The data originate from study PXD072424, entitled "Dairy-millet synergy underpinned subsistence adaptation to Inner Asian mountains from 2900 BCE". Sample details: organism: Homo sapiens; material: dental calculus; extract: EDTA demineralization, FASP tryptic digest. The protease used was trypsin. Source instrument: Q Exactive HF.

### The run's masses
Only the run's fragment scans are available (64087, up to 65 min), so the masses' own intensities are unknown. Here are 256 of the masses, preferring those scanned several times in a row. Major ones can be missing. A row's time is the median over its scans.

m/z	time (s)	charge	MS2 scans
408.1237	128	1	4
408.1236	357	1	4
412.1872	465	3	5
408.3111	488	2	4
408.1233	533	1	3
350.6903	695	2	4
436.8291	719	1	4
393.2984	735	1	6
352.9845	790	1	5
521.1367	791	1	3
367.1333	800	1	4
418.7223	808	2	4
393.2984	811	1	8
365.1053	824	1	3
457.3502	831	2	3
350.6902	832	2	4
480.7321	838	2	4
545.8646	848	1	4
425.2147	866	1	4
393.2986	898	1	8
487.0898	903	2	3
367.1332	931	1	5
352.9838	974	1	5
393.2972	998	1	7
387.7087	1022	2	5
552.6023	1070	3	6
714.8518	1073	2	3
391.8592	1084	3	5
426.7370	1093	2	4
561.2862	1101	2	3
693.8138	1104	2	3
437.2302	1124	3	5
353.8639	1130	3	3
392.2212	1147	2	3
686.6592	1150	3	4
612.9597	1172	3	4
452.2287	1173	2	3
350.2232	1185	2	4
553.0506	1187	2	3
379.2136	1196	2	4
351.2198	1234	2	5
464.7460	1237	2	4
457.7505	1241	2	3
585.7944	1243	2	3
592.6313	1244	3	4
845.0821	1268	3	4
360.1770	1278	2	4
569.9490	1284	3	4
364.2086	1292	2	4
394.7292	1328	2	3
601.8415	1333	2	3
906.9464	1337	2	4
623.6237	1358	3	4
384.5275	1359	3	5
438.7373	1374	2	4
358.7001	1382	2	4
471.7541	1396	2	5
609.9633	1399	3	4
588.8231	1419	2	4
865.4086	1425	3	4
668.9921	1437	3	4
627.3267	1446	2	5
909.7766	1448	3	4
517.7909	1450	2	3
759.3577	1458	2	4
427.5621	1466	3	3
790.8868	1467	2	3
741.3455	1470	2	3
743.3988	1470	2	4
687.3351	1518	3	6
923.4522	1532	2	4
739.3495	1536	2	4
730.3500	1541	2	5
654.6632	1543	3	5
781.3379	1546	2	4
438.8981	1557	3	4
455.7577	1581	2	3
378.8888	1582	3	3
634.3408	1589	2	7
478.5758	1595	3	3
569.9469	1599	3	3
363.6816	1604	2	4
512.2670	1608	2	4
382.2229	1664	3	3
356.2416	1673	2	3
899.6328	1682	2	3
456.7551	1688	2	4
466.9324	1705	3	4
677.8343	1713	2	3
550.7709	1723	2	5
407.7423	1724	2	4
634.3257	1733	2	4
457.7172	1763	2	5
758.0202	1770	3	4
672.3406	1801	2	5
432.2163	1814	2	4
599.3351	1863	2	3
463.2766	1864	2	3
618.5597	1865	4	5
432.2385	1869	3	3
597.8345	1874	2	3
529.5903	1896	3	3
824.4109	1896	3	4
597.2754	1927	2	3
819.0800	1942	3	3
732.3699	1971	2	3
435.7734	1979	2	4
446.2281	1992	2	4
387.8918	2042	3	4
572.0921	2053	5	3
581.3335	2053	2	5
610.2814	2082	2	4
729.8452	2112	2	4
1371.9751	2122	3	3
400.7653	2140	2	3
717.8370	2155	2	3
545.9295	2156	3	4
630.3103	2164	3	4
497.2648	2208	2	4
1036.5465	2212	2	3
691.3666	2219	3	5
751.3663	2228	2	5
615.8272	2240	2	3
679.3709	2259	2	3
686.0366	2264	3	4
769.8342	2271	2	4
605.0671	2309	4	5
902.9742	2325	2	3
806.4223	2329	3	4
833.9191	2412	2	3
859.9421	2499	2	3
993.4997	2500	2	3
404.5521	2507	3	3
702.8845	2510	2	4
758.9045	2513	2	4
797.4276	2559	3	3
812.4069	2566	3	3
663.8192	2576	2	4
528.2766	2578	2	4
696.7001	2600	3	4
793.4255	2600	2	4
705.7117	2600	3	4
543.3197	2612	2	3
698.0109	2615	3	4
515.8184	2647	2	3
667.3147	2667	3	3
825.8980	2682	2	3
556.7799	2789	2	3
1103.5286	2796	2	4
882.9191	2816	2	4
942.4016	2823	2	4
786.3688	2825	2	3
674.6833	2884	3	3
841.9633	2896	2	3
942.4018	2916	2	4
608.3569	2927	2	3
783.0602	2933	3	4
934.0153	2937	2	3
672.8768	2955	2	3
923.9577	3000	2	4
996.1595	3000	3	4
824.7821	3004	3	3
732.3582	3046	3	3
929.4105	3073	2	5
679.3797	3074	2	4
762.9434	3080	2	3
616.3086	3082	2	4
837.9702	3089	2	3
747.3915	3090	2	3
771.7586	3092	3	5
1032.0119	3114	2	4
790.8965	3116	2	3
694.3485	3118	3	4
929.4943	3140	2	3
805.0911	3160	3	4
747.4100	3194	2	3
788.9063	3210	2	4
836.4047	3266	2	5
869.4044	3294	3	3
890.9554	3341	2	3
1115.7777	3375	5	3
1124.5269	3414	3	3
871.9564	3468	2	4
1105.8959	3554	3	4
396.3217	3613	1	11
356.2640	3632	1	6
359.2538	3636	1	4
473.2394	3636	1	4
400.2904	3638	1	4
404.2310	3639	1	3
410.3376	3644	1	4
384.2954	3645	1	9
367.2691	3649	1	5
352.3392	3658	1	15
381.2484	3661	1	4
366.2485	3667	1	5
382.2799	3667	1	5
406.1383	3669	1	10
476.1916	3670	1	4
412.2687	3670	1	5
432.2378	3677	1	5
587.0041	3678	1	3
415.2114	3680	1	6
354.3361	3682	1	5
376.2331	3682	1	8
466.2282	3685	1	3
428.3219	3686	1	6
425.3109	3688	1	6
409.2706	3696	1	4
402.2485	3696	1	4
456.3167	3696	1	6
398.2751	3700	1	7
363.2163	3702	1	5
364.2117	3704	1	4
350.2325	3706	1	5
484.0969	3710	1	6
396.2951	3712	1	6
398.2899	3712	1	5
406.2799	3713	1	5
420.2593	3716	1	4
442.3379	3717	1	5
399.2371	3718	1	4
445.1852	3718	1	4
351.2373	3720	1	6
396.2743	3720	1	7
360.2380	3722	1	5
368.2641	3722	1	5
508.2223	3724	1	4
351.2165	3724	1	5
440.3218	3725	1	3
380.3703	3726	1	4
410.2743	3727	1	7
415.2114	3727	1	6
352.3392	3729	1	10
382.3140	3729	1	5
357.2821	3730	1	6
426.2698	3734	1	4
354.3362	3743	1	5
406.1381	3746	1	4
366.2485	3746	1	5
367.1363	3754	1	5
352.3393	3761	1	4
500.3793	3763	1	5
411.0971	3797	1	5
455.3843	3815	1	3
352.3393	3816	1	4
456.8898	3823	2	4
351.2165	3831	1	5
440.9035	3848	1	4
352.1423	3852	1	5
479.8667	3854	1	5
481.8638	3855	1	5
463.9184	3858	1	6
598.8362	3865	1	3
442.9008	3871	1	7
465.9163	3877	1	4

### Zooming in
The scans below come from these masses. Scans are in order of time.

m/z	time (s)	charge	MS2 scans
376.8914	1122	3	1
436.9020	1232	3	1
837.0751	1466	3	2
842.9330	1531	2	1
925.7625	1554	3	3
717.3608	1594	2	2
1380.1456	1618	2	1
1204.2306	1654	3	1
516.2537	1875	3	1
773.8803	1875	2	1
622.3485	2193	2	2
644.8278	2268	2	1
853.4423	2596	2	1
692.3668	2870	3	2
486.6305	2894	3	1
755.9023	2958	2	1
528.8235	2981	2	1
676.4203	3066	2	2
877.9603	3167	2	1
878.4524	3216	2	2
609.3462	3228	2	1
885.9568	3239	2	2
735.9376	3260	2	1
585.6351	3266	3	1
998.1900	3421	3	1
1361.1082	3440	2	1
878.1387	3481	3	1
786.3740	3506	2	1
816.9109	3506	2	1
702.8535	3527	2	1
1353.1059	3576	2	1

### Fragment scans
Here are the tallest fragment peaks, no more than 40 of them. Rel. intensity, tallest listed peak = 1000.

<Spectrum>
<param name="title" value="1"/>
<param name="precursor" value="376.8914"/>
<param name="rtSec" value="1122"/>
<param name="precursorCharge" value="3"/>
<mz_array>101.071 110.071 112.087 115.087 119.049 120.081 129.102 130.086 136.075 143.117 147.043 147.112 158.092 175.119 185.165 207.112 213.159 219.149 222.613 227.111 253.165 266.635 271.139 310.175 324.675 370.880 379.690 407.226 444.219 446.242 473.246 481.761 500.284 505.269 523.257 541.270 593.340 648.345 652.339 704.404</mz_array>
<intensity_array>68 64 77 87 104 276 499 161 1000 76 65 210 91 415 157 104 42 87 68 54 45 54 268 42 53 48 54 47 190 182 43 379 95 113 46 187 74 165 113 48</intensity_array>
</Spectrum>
Labelled peaks: y1 +K at 147.112 | y2 +Y at 310.175 | y3 +P at 407.226 | y8^2 at 500.284 | y1-18 at 129.102 | y1-17 at 130.086 | b6-17 at 704.404 | precursor-17^3 at 370.880 | immonium R-17 at 112.087 | immonium Y at 136.075
Peptide: KIRPPEPYK with an M+1 precursor, 85%

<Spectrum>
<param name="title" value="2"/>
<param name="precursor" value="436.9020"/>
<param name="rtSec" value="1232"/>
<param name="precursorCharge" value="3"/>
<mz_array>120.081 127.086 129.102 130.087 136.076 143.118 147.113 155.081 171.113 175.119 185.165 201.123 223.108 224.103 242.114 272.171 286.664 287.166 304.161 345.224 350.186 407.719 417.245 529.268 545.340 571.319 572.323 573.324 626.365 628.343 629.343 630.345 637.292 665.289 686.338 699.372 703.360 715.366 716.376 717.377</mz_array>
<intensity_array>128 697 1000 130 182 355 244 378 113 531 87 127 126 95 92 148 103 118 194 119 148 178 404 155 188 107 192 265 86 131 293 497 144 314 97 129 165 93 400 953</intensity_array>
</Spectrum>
Labelled peaks: y1 +R at 175.119 | y2 +E at 304.161 | y3 +I at 417.245 | y4 +K at 545.340 | b5 at 665.289 | a2 at 223.108 | a5 at 637.292 | immonium Y at 136.076
Peptide: SYREQ(+0.98)VKIER, 90%

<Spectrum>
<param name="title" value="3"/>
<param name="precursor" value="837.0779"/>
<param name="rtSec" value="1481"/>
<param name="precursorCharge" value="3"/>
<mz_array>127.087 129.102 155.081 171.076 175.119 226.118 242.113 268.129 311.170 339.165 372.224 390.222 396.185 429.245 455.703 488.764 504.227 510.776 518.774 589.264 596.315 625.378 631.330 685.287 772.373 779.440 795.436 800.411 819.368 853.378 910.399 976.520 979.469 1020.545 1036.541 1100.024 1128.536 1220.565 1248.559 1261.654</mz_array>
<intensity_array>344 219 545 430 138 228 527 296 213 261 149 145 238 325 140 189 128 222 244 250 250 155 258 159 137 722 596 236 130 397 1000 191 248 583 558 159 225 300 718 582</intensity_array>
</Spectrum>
Labelled peaks: y1 +R at 175.119 | y6 at 596.315 | y20^2 at 979.469 | y23^2 +PSG at 1100.024 | y24^2 +G at 1128.536 | b2 +GP at 155.081 | b4 +VG at 311.170 | a2 at 127.087
Peptide: GPVGPSGP(+15.99)P(+15.99)GKDGTSGHP(+15.99)GP(+15.99)IGPP(+15.99)GPR, 30%

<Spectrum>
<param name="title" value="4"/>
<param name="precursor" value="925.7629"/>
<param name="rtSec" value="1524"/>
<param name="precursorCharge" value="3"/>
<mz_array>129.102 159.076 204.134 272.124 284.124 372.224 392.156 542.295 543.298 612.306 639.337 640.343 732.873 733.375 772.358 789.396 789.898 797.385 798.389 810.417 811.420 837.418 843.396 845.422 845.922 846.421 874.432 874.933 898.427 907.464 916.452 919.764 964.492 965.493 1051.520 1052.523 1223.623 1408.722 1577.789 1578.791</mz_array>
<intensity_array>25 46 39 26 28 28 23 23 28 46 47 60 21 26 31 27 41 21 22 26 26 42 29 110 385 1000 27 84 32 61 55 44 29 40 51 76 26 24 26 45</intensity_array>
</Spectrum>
Labelled peaks: y8 at 772.358 | y9 +A at 843.396 | y13 at 1223.623 | y13^2 at 612.306 | precursor-18^3 at 919.764
Peptide: QGPSGASGERGPP(+15.99)GPM(+15.99)GPP(+15.99)GLAGPP(+15.99)GESGR, 15%; alternatively QGPSGASGERGPP(+15.99)GP(+15.99)MGPP(+15.99)GLAGPP(+15.99)GESGR, 5%; alternatively QGPSGASGERGP(+15.99)P(+15.99)GPMGPP(+15.99)GLAGPP(+15.99)GESGR, 5%; alternatively QGP(+15.99)SGASGERGPP(+15.99)GPMGPP(+15.99)GLAGPP(+15.99)GESGR, 5%
These differ only in where the modification sits.

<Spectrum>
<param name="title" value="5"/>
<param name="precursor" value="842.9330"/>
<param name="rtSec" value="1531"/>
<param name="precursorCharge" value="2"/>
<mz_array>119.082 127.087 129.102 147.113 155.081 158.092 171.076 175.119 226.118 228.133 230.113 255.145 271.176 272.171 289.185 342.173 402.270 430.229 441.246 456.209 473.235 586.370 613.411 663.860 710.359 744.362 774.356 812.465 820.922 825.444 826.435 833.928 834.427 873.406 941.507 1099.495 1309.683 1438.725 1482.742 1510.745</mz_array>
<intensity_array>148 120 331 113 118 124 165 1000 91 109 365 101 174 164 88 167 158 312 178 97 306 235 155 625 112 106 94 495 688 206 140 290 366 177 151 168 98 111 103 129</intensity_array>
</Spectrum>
Labelled peaks: y1 +R at 175.119 | y6 at 586.370 | y8 +PE at 812.465 | y9 +Q(+0.98) at 941.507 | y13^2 at 663.860 | b2 +TQ at 230.113 | b7 at 744.362 | b8 +Q(+0.98) at 873.406 | b10 +PE at 1099.495 | b15 at 1510.745 | y1-17 at 158.092 | y2-17 at 271.176 | y13-17 at 1309.683 | y14-17 at 1438.725 | precursor-18^2 at 833.928 | precursor-17^2 at 834.427 | internal VAG at 228.133
Peptide: TQEGTARQ(+0.98)PEVAGALR, 90%

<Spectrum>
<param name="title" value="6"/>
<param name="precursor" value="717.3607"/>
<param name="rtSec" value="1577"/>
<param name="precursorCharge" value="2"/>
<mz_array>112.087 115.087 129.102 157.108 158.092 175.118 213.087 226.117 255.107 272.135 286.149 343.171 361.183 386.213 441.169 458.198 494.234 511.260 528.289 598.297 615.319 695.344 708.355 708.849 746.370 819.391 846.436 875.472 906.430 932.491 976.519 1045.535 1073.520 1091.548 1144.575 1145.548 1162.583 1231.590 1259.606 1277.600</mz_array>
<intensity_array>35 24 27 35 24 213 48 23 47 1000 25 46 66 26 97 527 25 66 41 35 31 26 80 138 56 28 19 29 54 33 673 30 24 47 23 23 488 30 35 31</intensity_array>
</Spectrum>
Labelled peaks: y1 +R at 175.118 | y4 +PQQ at 528.289 | y5 +S at 615.319 | y7 +FI at 875.472 | y8 +T at 976.519 | y9 +N(+0.98) at 1091.548 | y10 +A at 1162.583 | y11 +N(+0.98) at 1277.600 | b2 +RN(+0.98) at 272.135 | b3 +A at 343.171 | b4 +N(+0.98) at 458.198 | b7 +TFI at 819.391 | b8 +S at 906.430 | b11 +PQQ at 1259.606 | y1-18 at 157.108 | y1-17 at 158.092 | y2-17 at 286.149 | y4-17 at 511.260 | y5-17 at 598.297 | y10-18 at 1144.575 | y10-17 at 1145.548 | b2-17 at 255.107 | b4-17 at 441.169 | precursor-18^2 at 708.355 | precursor-17^2 at 708.849 | internal PQ at 226.117 | immonium R-17 at 112.087
Peptide: RN(+0.98)AN(+0.98)TFISPQQR, 99%

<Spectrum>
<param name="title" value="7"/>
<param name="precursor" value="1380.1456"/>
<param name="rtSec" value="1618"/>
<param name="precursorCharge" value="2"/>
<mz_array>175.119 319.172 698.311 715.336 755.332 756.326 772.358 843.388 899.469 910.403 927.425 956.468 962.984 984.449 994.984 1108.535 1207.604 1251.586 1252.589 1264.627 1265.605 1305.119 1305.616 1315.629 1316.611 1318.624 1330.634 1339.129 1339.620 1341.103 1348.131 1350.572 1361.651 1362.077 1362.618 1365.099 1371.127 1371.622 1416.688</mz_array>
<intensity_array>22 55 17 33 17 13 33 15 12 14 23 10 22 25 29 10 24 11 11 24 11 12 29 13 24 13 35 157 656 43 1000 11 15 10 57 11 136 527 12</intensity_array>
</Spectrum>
Labelled peaks: y1 +R at 175.119 | y3 +SG at 319.172 | y7 at 715.336 | y8 +G at 772.358 | y9 +A at 843.388 | y13 at 1207.604 | y14 +G at 1264.627 | y21^2 at 994.984 | b10 at 927.425 | b11 +G at 984.449 | y7-17 at 698.311 | y8-17 at 755.332 | y21-64^2 at 962.984 | b10-17 at 910.403 | precursor-18^2 at 1371.127 | precursor-17^2 at 1371.622
Peptide: QGPSGASGERGPP(+15.99)GPM(+15.99)GPPGLAGPP(+15.99)GESGR, 25%; alternatively QGPSGASGERGPP(+15.99)GP(+15.99)MGPPGLAGPP(+15.99)GESGR, 5%
These differ only in where the modification sits.

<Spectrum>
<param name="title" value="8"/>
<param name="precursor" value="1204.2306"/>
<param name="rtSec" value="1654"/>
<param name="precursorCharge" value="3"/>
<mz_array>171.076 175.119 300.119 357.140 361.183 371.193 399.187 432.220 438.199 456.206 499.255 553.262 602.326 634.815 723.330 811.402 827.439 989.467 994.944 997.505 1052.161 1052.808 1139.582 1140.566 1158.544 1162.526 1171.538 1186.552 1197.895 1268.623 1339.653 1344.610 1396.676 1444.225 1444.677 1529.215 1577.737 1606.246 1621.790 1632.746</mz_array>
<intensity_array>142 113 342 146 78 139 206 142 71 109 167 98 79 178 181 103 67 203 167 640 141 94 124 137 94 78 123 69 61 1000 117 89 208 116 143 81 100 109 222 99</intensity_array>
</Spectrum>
Labelled peaks: none made
Peptide: unknown

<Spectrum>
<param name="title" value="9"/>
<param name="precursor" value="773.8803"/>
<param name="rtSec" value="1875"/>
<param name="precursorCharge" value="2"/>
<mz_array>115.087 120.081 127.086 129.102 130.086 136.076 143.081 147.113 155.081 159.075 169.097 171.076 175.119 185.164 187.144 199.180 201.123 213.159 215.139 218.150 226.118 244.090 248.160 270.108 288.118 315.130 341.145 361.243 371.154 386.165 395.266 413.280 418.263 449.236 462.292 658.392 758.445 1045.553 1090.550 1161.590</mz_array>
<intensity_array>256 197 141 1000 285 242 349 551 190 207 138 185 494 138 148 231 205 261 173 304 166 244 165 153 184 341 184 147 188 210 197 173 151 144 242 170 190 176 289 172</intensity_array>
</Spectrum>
Labelled peaks: y1 +K at 147.113 | y2 +A at 218.150 | y4 +SL at 418.263 | y10 at 1090.550 | y11 +A at 1161.590 | b2 +AA at 143.081 | b4 +GD at 315.130 | b5 +A at 386.165 | y1-18 at 129.102 | y1-17 at 130.086 | y2-17 at 201.123 | a2 at 115.087 | internal AGD at 244.090
Peptide: AAGDAAGADKWDSLAK, 90%

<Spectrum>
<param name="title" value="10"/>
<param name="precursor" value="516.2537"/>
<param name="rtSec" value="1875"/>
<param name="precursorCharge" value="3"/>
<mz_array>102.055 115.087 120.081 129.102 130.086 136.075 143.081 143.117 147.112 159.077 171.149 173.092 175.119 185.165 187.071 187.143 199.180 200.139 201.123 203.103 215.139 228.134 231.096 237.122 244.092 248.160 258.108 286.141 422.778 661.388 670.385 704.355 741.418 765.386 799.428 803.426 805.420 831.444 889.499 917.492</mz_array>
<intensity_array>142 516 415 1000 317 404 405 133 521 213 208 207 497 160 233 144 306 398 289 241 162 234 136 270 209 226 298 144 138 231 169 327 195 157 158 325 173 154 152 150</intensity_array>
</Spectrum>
Labelled peaks: y1 +K at 147.112 | b2 +AA at 143.081 | y1-18 at 129.102 | y1-17 at 130.086 | y2-18 at 200.139 | y2-17 at 201.123 | a2 at 115.087
Peptide: AAGDAAGADKWDSLAK, 60%

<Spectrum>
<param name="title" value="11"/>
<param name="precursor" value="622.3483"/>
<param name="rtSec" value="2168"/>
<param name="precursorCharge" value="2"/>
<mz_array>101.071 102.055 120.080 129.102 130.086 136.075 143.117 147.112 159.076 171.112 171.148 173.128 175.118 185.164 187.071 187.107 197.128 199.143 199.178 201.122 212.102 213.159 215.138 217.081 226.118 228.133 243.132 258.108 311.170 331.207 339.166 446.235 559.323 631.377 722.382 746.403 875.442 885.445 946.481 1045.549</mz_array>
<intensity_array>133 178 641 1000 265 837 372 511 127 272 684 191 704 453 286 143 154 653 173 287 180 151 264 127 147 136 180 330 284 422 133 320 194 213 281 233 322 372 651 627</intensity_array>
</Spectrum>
Labelled peaks: y1 +R at 175.118 | y5 at 631.377 | y6 +D at 746.403 | y7 +E at 875.442 | y8 +A at 946.481 | y9 +V at 1045.549 | b2 +VV at 199.143 | a2 at 171.148 | immonium E at 102.055
Peptide: VVVAEDETLIR, 99%

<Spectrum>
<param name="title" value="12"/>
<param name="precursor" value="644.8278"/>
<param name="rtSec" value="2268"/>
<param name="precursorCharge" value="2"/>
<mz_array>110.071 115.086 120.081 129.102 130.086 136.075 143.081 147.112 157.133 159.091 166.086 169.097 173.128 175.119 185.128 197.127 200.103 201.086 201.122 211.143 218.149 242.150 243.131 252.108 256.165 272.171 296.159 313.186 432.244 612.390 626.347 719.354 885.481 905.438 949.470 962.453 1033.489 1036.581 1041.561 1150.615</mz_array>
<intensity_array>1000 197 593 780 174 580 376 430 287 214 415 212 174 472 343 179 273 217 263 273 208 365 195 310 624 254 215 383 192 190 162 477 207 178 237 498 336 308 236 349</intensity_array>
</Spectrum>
Labelled peaks: y1 +K at 147.112 | y2 +A at 218.149 | y4 +DV at 432.244 | y7 +SAE at 719.354 | y8 +W at 905.438 | y9 +G at 962.453 | y10 +A at 1033.489 | b2 +AA at 143.081 | b3 +L at 256.165 | y1-18 at 129.102 | y1-17 at 130.086 | y2-17 at 201.122 | a2 at 115.086 | internal LAG at 242.150 | internal ALAG at 313.186 | immonium W at 159.091
Peptide: AALAGWSAEDVAK, 99%

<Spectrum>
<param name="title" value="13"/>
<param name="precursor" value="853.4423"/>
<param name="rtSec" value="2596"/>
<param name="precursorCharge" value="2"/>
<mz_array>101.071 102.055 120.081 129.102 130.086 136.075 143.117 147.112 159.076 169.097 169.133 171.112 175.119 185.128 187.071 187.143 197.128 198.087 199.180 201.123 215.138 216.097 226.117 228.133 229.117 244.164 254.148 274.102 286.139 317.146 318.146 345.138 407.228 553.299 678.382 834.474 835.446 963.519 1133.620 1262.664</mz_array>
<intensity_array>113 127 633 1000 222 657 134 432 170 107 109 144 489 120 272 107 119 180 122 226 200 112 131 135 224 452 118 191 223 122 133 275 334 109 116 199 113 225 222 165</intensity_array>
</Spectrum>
Labelled peaks: y1 +K at 147.112 | y2 +P at 244.164 | y3 +Y at 407.228 | y6 +TGI at 678.382 | y8 +GV at 834.474 | y9 +E at 963.519 | y11 +GI at 1133.620 | y12 +E at 1262.664 | b2 +AS at 159.076 | b3 +G at 216.097 | b4 +E at 345.138 | y1-18 at 129.102 | y1-17 at 130.086 | b3-18 at 198.087 | a4 at 317.146 | internal GI-28 at 143.117 | internal GI at 171.112 | internal GE at 187.071 | internal VT at 201.123 | internal EV at 229.117 | internal SGE at 274.102 | internal GEV at 286.139 | immonium E at 102.055 | immonium Y at 136.075
Peptide: ASGEVEGIEGVTGIYPK, 90%

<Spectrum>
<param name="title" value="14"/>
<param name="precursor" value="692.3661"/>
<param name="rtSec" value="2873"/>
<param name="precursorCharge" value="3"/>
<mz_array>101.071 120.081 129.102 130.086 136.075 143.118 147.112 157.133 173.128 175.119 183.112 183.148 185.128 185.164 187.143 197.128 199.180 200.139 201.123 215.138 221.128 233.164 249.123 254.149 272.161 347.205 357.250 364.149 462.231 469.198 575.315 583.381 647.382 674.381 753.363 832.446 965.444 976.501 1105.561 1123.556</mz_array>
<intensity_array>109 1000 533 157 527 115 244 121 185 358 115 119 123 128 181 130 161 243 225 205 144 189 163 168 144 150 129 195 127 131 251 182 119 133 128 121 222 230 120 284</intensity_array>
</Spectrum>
Labelled peaks: y1 +R at 175.119 | y3 +TA at 347.205 | y4 +D at 462.231 | y5 +L at 575.315 | y6 +V at 674.381 | y8 +GT at 832.446 | y10 +GS at 976.501 | y11 +F at 1123.556 | b2 +IT at 215.138 | b3 +G at 272.161 | y11-18 at 1105.561 | b2-18 at 197.128 | b3-18 at 254.149 | a2 at 187.143 | internal TV-28 at 173.128 | internal TV-18 at 183.112 | internal TV at 201.123 | immonium Q at 101.071 | immonium F at 120.081
Peptide: ITGLPDNQIFGSGTVLDTAR, 99%

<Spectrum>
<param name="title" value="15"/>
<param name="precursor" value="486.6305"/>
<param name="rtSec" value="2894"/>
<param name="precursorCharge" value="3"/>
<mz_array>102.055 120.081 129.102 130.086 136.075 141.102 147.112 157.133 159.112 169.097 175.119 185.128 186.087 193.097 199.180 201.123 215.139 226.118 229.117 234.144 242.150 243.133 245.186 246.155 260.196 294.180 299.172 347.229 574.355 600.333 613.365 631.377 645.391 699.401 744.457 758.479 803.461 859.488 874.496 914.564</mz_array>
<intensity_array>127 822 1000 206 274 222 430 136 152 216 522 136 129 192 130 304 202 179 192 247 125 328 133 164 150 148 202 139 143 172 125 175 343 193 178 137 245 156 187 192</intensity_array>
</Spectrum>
Labelled peaks: y1 +K at 147.112 | y2 +S at 234.144 | y3 +L at 347.229 | y5 +NL at 574.355 | y6 +A at 645.391 | y7 +I at 758.479 | y9 +GV at 914.564 | b6 at 600.333 | b7 +V at 699.401 | y1-18 at 129.102 | y1-17 at 130.086 | b2-18 at 169.097 | a2 at 159.112 | internal IAN at 299.172
Peptide: VSDKLGVIANLLSK with an M+1 precursor, 99%

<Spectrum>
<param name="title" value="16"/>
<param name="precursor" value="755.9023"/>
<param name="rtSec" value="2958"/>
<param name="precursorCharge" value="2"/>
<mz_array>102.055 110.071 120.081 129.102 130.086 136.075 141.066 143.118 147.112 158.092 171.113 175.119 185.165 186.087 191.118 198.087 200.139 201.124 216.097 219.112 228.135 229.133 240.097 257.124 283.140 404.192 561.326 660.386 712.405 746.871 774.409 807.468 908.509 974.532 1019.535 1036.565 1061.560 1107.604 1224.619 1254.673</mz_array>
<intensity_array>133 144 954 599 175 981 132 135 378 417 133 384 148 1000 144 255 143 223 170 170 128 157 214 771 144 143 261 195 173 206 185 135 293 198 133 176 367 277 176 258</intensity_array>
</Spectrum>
Labelled peaks: y1 +K at 147.112 | y5 at 561.326 | y6 +V at 660.386 | y7 +F at 807.468 | y8 +T at 908.509 | y9 +Q at 1036.565 | y10 +A at 1107.604 | y11 +F at 1254.673 | b2 +NA at 186.087 | b3 +A at 257.124 | b4 +F at 404.192 | y1-18 at 129.102 | y1-17 at 130.086 | y9-17 at 1019.535 | b3-17 at 240.097 | a2 at 158.092 | internal AF-28 at 191.118 | internal VT at 201.124 | internal AF at 219.112 | immonium F at 120.081
Peptide: NAAFAQTFVTDVVK, 99%

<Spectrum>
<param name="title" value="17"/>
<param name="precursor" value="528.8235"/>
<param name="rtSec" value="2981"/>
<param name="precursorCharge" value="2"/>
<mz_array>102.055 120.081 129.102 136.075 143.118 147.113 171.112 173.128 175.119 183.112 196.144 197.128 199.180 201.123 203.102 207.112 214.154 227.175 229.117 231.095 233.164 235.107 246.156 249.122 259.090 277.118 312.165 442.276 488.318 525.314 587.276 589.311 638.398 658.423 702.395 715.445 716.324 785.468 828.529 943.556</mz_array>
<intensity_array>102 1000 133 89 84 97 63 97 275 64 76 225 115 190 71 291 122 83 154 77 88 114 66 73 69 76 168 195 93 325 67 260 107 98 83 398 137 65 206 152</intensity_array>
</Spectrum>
Labelled peaks: y1 +R at 175.119 | y4 +SLI at 488.318 | y6 +GI at 658.423 | y7 +G at 715.445 | y8 +I at 828.529 | y9 +D at 943.556 | b2 +ID at 229.117 | a2 at 201.123
Peptide: IDIGGISLIR, 98%

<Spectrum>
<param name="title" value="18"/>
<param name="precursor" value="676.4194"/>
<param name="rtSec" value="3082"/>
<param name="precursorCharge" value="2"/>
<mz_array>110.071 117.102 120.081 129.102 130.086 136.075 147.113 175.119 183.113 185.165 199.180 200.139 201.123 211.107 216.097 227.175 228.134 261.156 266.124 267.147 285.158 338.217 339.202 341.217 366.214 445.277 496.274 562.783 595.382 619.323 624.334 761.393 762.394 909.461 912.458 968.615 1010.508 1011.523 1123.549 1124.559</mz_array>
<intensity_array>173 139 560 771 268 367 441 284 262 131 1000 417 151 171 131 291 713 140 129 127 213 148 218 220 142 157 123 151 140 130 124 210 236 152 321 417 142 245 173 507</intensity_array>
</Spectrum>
Labelled peaks: y1 +K at 147.113 | y2 +N at 261.156 | y4 +AL at 445.277 | y9 at 968.615 | b2 +QV at 228.134 | b3 +G at 285.158 | y1-18 at 129.102 | y1-17 at 130.086 | b2-17 at 211.107 | b3-18 at 267.147 | b4-18 at 366.214 | a2 at 200.139 | internal PTLLVA at 595.382
Peptide: QVGVPTLLVALNK, 99%

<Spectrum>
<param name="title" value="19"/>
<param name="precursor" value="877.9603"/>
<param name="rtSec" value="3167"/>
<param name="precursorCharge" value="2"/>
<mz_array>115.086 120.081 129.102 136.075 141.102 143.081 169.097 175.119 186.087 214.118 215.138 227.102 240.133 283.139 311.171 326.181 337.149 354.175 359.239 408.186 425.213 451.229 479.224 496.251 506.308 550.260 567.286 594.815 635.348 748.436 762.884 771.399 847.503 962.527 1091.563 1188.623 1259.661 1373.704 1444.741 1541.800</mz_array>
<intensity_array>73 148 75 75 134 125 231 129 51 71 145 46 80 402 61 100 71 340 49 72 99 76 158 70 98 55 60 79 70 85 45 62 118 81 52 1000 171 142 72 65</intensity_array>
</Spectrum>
Labelled peaks: y1 +R at 175.119 | y3 +AI at 359.239 | y4 +F at 506.308 | y5 +E at 635.348 | y6 +I at 748.436 | y7 +V at 847.503 | y8 +D at 962.527 | y9 +E at 1091.563 | y10 +P at 1188.623 | y10^2 at 594.815 | y11 +A at 1259.661 | y12 +N at 1373.704 | y13 +A at 1444.741 | y14 +P at 1541.800 | y14^2 at 771.399 | b2 +AA at 143.081 | b3 +A at 214.118 | b4 +P at 311.171 | b6 +AN at 496.251 | b7 +A at 567.286 | y14-17^2 at 762.884 | b6-17 at 479.224 | b7-17 at 550.260 | a2 at 115.086 | internal AP-28 at 141.102 | internal AP at 169.097 | internal AN at 186.087 | internal PE at 227.102 | internal AAP at 240.133 | internal PAN at 283.139 | internal APAN at 354.175 | internal PANAP at 451.229 | immonium F at 120.081
Peptide: AAAPANAPEDVIEFAIR, 99%

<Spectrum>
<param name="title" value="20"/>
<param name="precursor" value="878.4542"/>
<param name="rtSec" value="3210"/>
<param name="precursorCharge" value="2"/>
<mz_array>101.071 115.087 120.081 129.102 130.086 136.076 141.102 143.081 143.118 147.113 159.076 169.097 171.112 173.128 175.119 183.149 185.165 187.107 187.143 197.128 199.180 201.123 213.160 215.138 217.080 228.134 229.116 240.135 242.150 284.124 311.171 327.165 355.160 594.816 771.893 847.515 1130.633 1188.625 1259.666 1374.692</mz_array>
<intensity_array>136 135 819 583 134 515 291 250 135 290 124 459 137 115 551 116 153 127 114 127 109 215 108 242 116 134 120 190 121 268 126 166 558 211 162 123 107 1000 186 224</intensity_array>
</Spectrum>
Against scan 19, the neutral mass is about 0.99 Da heavier. Recurring here: that scan's b2, b4, y1, y10, y10^2 and y11. Shifted by that mass, divided by the ion's charge: that scan's y12 to 1374.692, y14^2 to 771.893.
Labelled peaks: y1 +R at 175.119 | y10 at 1188.625 | y10^2 at 594.816 | y11 +A at 1259.666 | y12 +N(+0.98) at 1374.692 | y14^2 +PA at 771.893 | b2 +AA at 143.081 | b4 +AP at 311.171 | a2 at 115.087 | internal AAP at 240.135 | internal PAN(+0.98) at 284.124 | internal APAN(+0.98) at 355.160 | immonium F at 120.081
Peptide: AAAPAN(+0.98)APEDVIEFAIR, 99%

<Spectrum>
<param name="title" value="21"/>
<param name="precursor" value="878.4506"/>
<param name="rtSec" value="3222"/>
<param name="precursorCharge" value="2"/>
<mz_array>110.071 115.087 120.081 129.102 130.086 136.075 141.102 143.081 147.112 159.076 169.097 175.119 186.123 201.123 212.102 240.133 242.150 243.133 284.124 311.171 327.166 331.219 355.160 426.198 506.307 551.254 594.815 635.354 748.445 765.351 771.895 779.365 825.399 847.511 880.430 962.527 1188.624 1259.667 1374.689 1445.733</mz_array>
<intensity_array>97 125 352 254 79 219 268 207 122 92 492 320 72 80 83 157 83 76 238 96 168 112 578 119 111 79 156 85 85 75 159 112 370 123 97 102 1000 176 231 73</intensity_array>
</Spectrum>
The same precursor as scan 20 and at about the same time. Shared peaks include that scan's b2, b4, y1, y10, y10^2, y11, y12 and y14^2.
Labelled peaks: y1 +R at 175.119 | y4 +FAI at 506.307 | y5 +E at 635.354 | y7 +VI at 847.511 | y8 +D at 962.527 | y10 +PE at 1188.624 | y10^2 at 594.815 | y11 +A at 1259.667 | y12 +N(+0.98) at 1374.689 | y13 +A at 1445.733 | y14^2 +P at 771.895 | b2 +AA at 143.081 | b4 +AP at 311.171 | a2 at 115.087 | a3 at 186.123 | internal AP-28 at 141.102 | internal AP at 169.097 | internal AAP at 240.133 | internal IE at 243.133 | internal PAN(+0.98) at 284.124 | internal APAN(+0.98) at 355.160 | immonium F at 120.081
Peptide: AAAPAN(+0.98)APEDVIEFAIR, 99%

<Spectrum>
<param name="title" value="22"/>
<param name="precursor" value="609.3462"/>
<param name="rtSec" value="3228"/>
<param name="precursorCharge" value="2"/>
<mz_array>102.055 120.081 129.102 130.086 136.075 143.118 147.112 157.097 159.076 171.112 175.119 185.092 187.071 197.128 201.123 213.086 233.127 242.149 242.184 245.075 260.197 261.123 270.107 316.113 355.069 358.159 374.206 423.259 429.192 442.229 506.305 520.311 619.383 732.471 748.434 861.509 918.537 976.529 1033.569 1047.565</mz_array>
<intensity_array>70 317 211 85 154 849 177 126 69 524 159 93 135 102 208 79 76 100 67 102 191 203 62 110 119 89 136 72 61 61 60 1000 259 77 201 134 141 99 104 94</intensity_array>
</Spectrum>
Labelled peaks: y1 +K at 147.112 | y2 +L at 260.197 | y3 +Y at 423.259 | y4 +P at 520.311 | y5 +V at 619.383 | y6 +L at 732.471 | y7 +E at 861.509 | y8 +D at 976.529 | y9 +A at 1047.565 | b2 +GL at 171.112 | b3 +A at 242.149 | y1-18 at 129.102 | y1-17 at 130.086 | y2-18 at 242.184 | a2 at 143.118 | internal AD-28 at 159.076 | internal AD at 187.071 | internal VP at 197.128 | internal PY-28 at 233.127 | internal DE at 245.075 | internal PY at 261.123 | internal ADE at 316.113 | internal DEL at 358.159 | internal PYL at 374.206 | immonium E at 102.055 | immonium Y at 136.075
Peptide: GLADELVPYLK, 99%

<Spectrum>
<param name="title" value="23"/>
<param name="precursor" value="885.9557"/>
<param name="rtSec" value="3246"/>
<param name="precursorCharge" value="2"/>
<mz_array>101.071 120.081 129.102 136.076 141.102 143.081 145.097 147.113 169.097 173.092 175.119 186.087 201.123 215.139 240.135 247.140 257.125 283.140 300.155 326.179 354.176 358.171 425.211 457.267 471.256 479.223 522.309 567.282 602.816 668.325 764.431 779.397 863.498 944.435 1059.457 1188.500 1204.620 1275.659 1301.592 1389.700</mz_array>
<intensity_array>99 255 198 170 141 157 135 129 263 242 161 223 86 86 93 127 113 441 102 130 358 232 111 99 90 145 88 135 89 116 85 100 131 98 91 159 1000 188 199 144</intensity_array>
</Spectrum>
Labelled peaks: none made
Peptide: unidentified

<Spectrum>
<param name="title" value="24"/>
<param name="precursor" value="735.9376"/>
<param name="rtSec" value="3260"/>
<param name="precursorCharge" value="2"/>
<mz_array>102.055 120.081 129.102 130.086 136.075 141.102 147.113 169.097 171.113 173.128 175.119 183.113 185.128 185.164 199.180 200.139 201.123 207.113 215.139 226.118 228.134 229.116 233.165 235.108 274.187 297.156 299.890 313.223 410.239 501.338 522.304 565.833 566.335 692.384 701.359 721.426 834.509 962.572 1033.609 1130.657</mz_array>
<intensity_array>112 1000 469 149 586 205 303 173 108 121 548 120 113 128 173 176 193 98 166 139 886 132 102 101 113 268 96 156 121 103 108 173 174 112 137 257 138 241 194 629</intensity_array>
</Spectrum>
Labelled peaks: y1 +K at 147.113 | y5 at 501.338 | y7 +GY at 721.426 | y8 +I at 834.509 | y10 +GA at 962.572 | y11 +A at 1033.609 | y12 +P at 1130.657 | y12^2 at 565.833 | b3 +GGL at 228.134 | b7 at 566.335 | y1-18 at 129.102 | y1-17 at 130.086 | a3 at 200.139 | internal PA-28 at 141.102 | internal PA at 169.097 | internal GL at 171.113 | internal AI at 185.128 | internal YA-28 at 207.113 | internal PAG at 226.118 | internal YA at 235.108 | internal PAGA at 297.156 | internal PAGAI at 410.239 | immonium Y at 136.075
Peptide: GGLIPAGAIGYAIGIK, 99%

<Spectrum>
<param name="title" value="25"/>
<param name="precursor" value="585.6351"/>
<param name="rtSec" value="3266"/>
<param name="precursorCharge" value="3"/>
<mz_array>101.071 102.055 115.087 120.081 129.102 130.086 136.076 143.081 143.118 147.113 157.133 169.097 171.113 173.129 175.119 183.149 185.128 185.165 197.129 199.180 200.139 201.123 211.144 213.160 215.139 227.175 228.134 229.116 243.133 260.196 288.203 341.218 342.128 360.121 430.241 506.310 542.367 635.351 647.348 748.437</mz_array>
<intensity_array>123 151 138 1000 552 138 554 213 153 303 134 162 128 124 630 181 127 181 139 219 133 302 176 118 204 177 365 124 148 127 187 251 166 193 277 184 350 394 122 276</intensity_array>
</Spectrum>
Same neutral mass as scan 19, in a different charge state, but 2 min later. The peaks in common include that scan's b2, y1, y4, y5 and y6.
Labelled peaks: y1 +R at 175.119 | y2 +I at 288.203 | y4 +FA at 506.310 | y5 +E at 635.351 | y6 +I at 748.437 | b2 +AA at 143.081 | a2 at 115.087 | internal PED at 342.128 | immonium E at 102.055 | immonium F at 120.081
Peptide: AAAPANAPEDVIEFAIR, 80%

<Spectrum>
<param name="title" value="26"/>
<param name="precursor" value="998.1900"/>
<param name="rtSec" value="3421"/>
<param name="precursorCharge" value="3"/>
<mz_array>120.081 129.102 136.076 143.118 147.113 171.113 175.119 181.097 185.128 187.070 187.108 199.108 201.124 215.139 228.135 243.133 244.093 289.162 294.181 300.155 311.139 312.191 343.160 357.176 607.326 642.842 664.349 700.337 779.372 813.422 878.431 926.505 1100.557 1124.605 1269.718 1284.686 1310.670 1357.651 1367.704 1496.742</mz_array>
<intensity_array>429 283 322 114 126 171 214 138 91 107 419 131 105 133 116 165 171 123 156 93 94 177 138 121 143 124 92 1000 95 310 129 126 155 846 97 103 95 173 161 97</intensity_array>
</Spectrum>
Labelled peaks: y1 +R at 175.119 | y3 +GG at 289.162 | y7 at 700.337 | y8 +I at 813.422 | y9 +I at 926.505 | y11 +PT at 1124.605 | y13 +GE at 1310.670 | y14 +G at 1367.704 | y15 +E at 1496.742 | b2 +AV at 171.113 | b3 +G at 228.135 | b12 at 1100.557 | b14 +IA at 1284.686 | a2 at 143.118 | internal PT-18 at 181.097 | internal AI at 185.128 | internal EG at 187.070 | internal PT at 199.108 | internal TI at 215.139 | internal LE at 243.133 | internal EGG at 244.093 | internal PTI-18 at 294.181 | internal LEG at 300.155 | internal PTI at 312.191 | internal LEGG at 357.176
Peptide: AVGIDLGTTNSAIAVLEGGEPTIIPNAEGGR, 90%

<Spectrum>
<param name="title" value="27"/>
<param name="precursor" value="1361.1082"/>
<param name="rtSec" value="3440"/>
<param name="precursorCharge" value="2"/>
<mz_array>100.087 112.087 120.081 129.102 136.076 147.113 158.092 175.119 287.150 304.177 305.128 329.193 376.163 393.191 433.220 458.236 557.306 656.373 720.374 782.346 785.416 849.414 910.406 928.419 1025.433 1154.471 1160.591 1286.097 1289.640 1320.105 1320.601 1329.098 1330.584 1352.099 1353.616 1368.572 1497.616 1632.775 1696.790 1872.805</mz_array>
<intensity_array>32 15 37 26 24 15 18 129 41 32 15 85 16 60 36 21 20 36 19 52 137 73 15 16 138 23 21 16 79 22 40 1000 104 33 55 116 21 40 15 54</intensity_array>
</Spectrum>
Labelled peaks: y1 +R at 175.119 | y3 +AM(+15.99) at 393.191 | y6 +VVE at 720.374 | y7 +E at 849.414 | y14 at 1696.790 | b2 +FR at 304.177 | b3 +E at 433.220 | b6 +GYE at 782.346 | b7 +Q at 910.406 | b8 +D at 1025.433 | b9 +E at 1154.471 | b11 +VD at 1368.572 | b12 +E at 1497.616 | b15 +FLD at 1872.805 | y1-17 at 158.092 | y2-17 at 305.128 | y3-64 at 329.193 | y3-17 at 376.163 | y4-64 at 458.236 | y5-64 at 557.306 | y6-64 at 656.373 | y7-64 at 785.416 | y10-64 at 1160.591 | y11-64 at 1289.640 | y14-64 at 1632.775 | b2-17 at 287.150 | precursor-64^2 at 1329.098 | precursor-18^2 at 1352.099 | immonium R-17 at 112.087 | immonium F at 120.081 | immonium Y at 136.076
Peptide: FREGYEQDEVDEFLDEVVEAM(+15.99)R, 99%

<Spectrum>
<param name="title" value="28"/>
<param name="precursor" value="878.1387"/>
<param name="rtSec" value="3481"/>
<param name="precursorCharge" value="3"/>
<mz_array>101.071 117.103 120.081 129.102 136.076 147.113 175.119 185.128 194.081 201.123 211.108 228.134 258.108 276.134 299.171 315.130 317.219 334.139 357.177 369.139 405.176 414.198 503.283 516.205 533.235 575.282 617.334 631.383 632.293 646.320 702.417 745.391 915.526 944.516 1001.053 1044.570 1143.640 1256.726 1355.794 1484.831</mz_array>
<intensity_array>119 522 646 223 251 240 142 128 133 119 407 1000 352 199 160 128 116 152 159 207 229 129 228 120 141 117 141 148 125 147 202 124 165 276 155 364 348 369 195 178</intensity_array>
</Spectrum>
Labelled peaks: y1 +K at 147.113 | y3 +AV at 317.219 | y5 +GE at 503.283 | y6 +K at 631.383 | y7 +A at 702.417 | y9 +NV at 915.526 | y10 +E at 1044.570 | y11 +V at 1143.640 | y12 +L at 1256.726 | y13 +V at 1355.794 | y14 +E at 1484.831 | y18^2 at 944.516 | y19^2 +L at 1001.053 | b2 +VQ at 228.134 | b3 +A at 299.171 | b4 +D at 414.198 | b7 +AFL at 745.391 | y1-18 at 129.102 | b2-17 at 211.108 | internal QE at 258.108 | internal FQ at 276.134 | internal QAD at 315.130 | internal DAF at 334.139 | internal QEV at 357.177 | internal FQE at 405.176 | immonium Q at 101.071 | immonium F at 120.081
Peptide: VQADAFLGAFQEVLVENVAKGEAVK, 99%

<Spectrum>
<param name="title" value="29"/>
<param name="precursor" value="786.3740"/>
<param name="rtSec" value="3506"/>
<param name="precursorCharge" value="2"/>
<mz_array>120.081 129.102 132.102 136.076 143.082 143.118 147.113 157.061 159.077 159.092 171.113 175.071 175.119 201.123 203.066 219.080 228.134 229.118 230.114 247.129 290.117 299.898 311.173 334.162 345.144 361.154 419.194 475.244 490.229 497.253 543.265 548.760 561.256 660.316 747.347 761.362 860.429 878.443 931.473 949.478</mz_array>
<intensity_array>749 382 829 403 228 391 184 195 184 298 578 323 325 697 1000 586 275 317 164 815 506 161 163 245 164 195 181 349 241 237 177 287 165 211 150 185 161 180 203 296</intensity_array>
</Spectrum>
Labelled peaks: y1 +I at 132.102 | y2 +D at 247.129 | y3 +S at 334.162 | b2 +VA at 171.113 | b3 +G at 228.134 | b8 at 878.443 | b9 +A at 949.478 | y2-18 at 229.118 | b4-18 at 311.173 | b5-18 at 497.253 | b6-18 at 660.316 | b7-18 at 747.347 | b8-18 at 860.429 | b9-18 at 931.473 | a2 at 143.118 | internal AA at 143.082 | internal GT at 159.077 | internal SD-28 at 175.071 | internal SL at 201.123 | internal SD at 203.066 | internal AM(+15.99) at 219.080 | internal AGT at 230.114 | internal AM(+15.99)A at 290.117 | internal AM(+15.99)AA at 361.154 | internal SLAM(+15.99) at 419.194 | immonium Y at 136.076 | immonium W at 159.092
Peptide: VAGTWYSLAM(+15.99)AASDI, 99%

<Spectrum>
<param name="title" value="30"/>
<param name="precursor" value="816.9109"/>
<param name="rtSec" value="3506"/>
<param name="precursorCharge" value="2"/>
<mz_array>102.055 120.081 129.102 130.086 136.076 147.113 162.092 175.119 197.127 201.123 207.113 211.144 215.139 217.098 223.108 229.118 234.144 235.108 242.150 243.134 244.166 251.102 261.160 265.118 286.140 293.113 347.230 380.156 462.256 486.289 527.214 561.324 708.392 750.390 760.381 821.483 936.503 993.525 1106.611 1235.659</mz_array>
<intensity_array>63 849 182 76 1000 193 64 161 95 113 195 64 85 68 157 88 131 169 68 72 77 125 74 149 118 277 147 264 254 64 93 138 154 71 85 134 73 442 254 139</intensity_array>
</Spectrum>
Labelled peaks: y1 +K at 147.113 | y2 +S at 234.144 | y3 +L at 347.230 | y4 +D at 462.256 | y5 +V at 561.324 | y6 +F at 708.392 | y7 +L at 821.483 | y8 +D at 936.503 | y9 +G at 993.525 | y10 +L at 1106.611 | y11 +E at 1235.659 | b2 +FS at 235.108 | b4 +YE at 527.214 | y1-18 at 129.102 | y1-17 at 130.086 | b2-18 at 217.098 | b3-18 at 380.156 | a2 at 207.113 | internal LS at 201.123 | internal EL-28 at 215.139 | internal SY-28 at 223.108 | internal DL at 229.118 | internal EL at 243.134 | internal SY at 251.102 | internal LF at 261.160 | internal YE-28 at 265.118 | internal LGD at 286.140 | internal YE at 293.113 | immonium E at 102.055 | immonium F at 120.081 | immonium Y at 136.076
Peptide: FSYELGDLFVDLSK, 99%

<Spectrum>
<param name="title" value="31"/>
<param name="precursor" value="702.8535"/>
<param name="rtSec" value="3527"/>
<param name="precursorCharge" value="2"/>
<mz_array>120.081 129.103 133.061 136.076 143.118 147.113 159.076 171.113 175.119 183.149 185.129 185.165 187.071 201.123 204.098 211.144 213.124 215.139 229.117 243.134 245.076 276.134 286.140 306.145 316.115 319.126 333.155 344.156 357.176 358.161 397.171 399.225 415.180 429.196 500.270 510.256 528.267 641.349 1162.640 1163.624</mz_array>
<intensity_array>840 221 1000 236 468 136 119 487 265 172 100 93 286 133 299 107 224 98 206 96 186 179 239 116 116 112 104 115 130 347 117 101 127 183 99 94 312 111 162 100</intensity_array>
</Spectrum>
Labelled peaks: y1 +N at 133.061 | y2 +A at 204.098 | y3 +D at 319.126 | b2 +AV at 171.113 | b4 +ID at 399.225 | b5 +E at 528.267 | b6 +I at 641.349 | y2-17 at 187.071 | y4-17 at 415.180 | b5-18 at 510.256 | a2 at 143.118 | a5 at 500.270 | internal ID-28 at 201.123 | internal EI-28 at 215.139 | internal ID at 229.117 | internal EI at 243.134 | internal DE at 245.076 | internal FQ at 276.134 | internal GLD at 286.140 | internal FQG at 333.155 | internal GLDA at 357.176 | internal IDE at 358.161 | immonium F at 120.081
Peptide: AVIDEIFQGLDAN, 99%

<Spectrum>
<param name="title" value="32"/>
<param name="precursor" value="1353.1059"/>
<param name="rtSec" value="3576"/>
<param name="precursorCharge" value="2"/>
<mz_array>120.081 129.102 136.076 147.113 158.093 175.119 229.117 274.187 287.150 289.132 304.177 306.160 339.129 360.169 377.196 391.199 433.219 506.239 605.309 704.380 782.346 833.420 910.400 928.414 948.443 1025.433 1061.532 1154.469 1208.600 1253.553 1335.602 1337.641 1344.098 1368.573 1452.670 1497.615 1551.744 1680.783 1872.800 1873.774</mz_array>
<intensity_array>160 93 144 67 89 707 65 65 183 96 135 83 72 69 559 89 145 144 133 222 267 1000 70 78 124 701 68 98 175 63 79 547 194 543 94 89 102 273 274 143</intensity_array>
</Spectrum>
Compared with scan 27, the neutral mass is about 16.00 Da lighter. The peaks in common include scan 27's b6, b7, b8, b9, b11, b12, b15 and y1. Moved by the same mass: that scan's y3 to 377.196, y6 to 704.380, y7 to 833.420, y14 to 1680.783.
Labelled peaks: y1 +R at 175.119 | y2 +M at 306.160 | y3 +A at 377.196 | y4 +E at 506.239 | y5 +V at 605.309 | y6 +V at 704.380 | y7 +E at 833.420 | y8 +D at 948.443 | y9 +L at 1061.532 | y10 +F at 1208.600 | y11 +E at 1337.641 | y12 +D at 1452.670 | y13 +V at 1551.744 | y14 +E at 1680.783 | b2 +FR at 304.177 | b3 +E at 433.219 | b6 +GYE at 782.346 | b7 +Q at 910.400 | b8 +D at 1025.433 | b9 +E at 1154.469 | b10 +V at 1253.553 | b11 +D at 1368.573 | b12 +E at 1497.615 | b15 +FLD at 1872.800 | y1-17 at 158.093 | y2-17 at 289.132 | y3-17 at 360.169 | b2-17 at 287.150 | precursor-18^2 at 1344.098 | internal EV at 229.117 | immonium F at 120.081 | immonium Y at 136.076
Peptide: FREGYEQDEVDEFLDEVVEAMR, 99%

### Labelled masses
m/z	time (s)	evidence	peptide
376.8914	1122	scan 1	KIRPPEPYK with an M+1 precursor
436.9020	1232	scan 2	SYREQ(+0.98)VKIER
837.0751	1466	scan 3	GPVGPSGP(+15.99)P(+15.99)GKDGTSGHP(+15.99)GP(+15.99)IGPP(+15.99)GPR (only a guess)
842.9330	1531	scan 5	TQEGTARQ(+0.98)PEVAGALR
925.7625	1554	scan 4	QGPSGASGERGPP(+15.99)GPM(+15.99)GPP(+15.99)GLAGPP(+15.99)GESGR (only a guess)
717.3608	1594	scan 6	RN(+0.98)AN(+0.98)TFISPQQR
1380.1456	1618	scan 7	QGPSGASGERGPP(+15.99)GPM(+15.99)GPPGLAGPP(+15.99)GESGR (only a guess)
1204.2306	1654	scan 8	unknown
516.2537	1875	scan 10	AAGDAAGADKWDSLAK (uncertain)
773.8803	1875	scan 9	AAGDAAGADKWDSLAK
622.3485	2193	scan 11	VVVAEDETLIR
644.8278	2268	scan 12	AALAGWSAEDVAK
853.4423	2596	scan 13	ASGEVEGIEGVTGIYPK
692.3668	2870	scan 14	ITGLPDNQIFGSGTVLDTAR
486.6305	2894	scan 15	VSDKLGVIANLLSK with an M+1 precursor
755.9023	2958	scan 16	NAAFAQTFVTDVVK
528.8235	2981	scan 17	IDIGGISLIR
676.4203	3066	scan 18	QVGVPTLLVALNK
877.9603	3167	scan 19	AAAPANAPEDVIEFAIR
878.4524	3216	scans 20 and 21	AAAPAN(+0.98)APEDVIEFAIR
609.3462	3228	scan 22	GLADELVPYLK
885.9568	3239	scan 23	unknown
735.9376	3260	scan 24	GGLIPAGAIGYAIGIK
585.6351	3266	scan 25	AAAPANAPEDVIEFAIR (uncertain)
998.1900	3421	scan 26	AVGIDLGTTNSAIAVLEGGEPTIIPNAEGGR
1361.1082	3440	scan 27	FREGYEQDEVDEFLDEVVEAM(+15.99)R
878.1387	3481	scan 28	VQADAFLGAFQEVLVENVAKGEAVK
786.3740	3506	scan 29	VAGTWYSLAM(+15.99)AASDI
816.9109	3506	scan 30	FSYELGDLFVDLSK
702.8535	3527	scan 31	AVIDEIFQGLDAN
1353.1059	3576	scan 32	FREGYEQDEVDEFLDEVVEAMR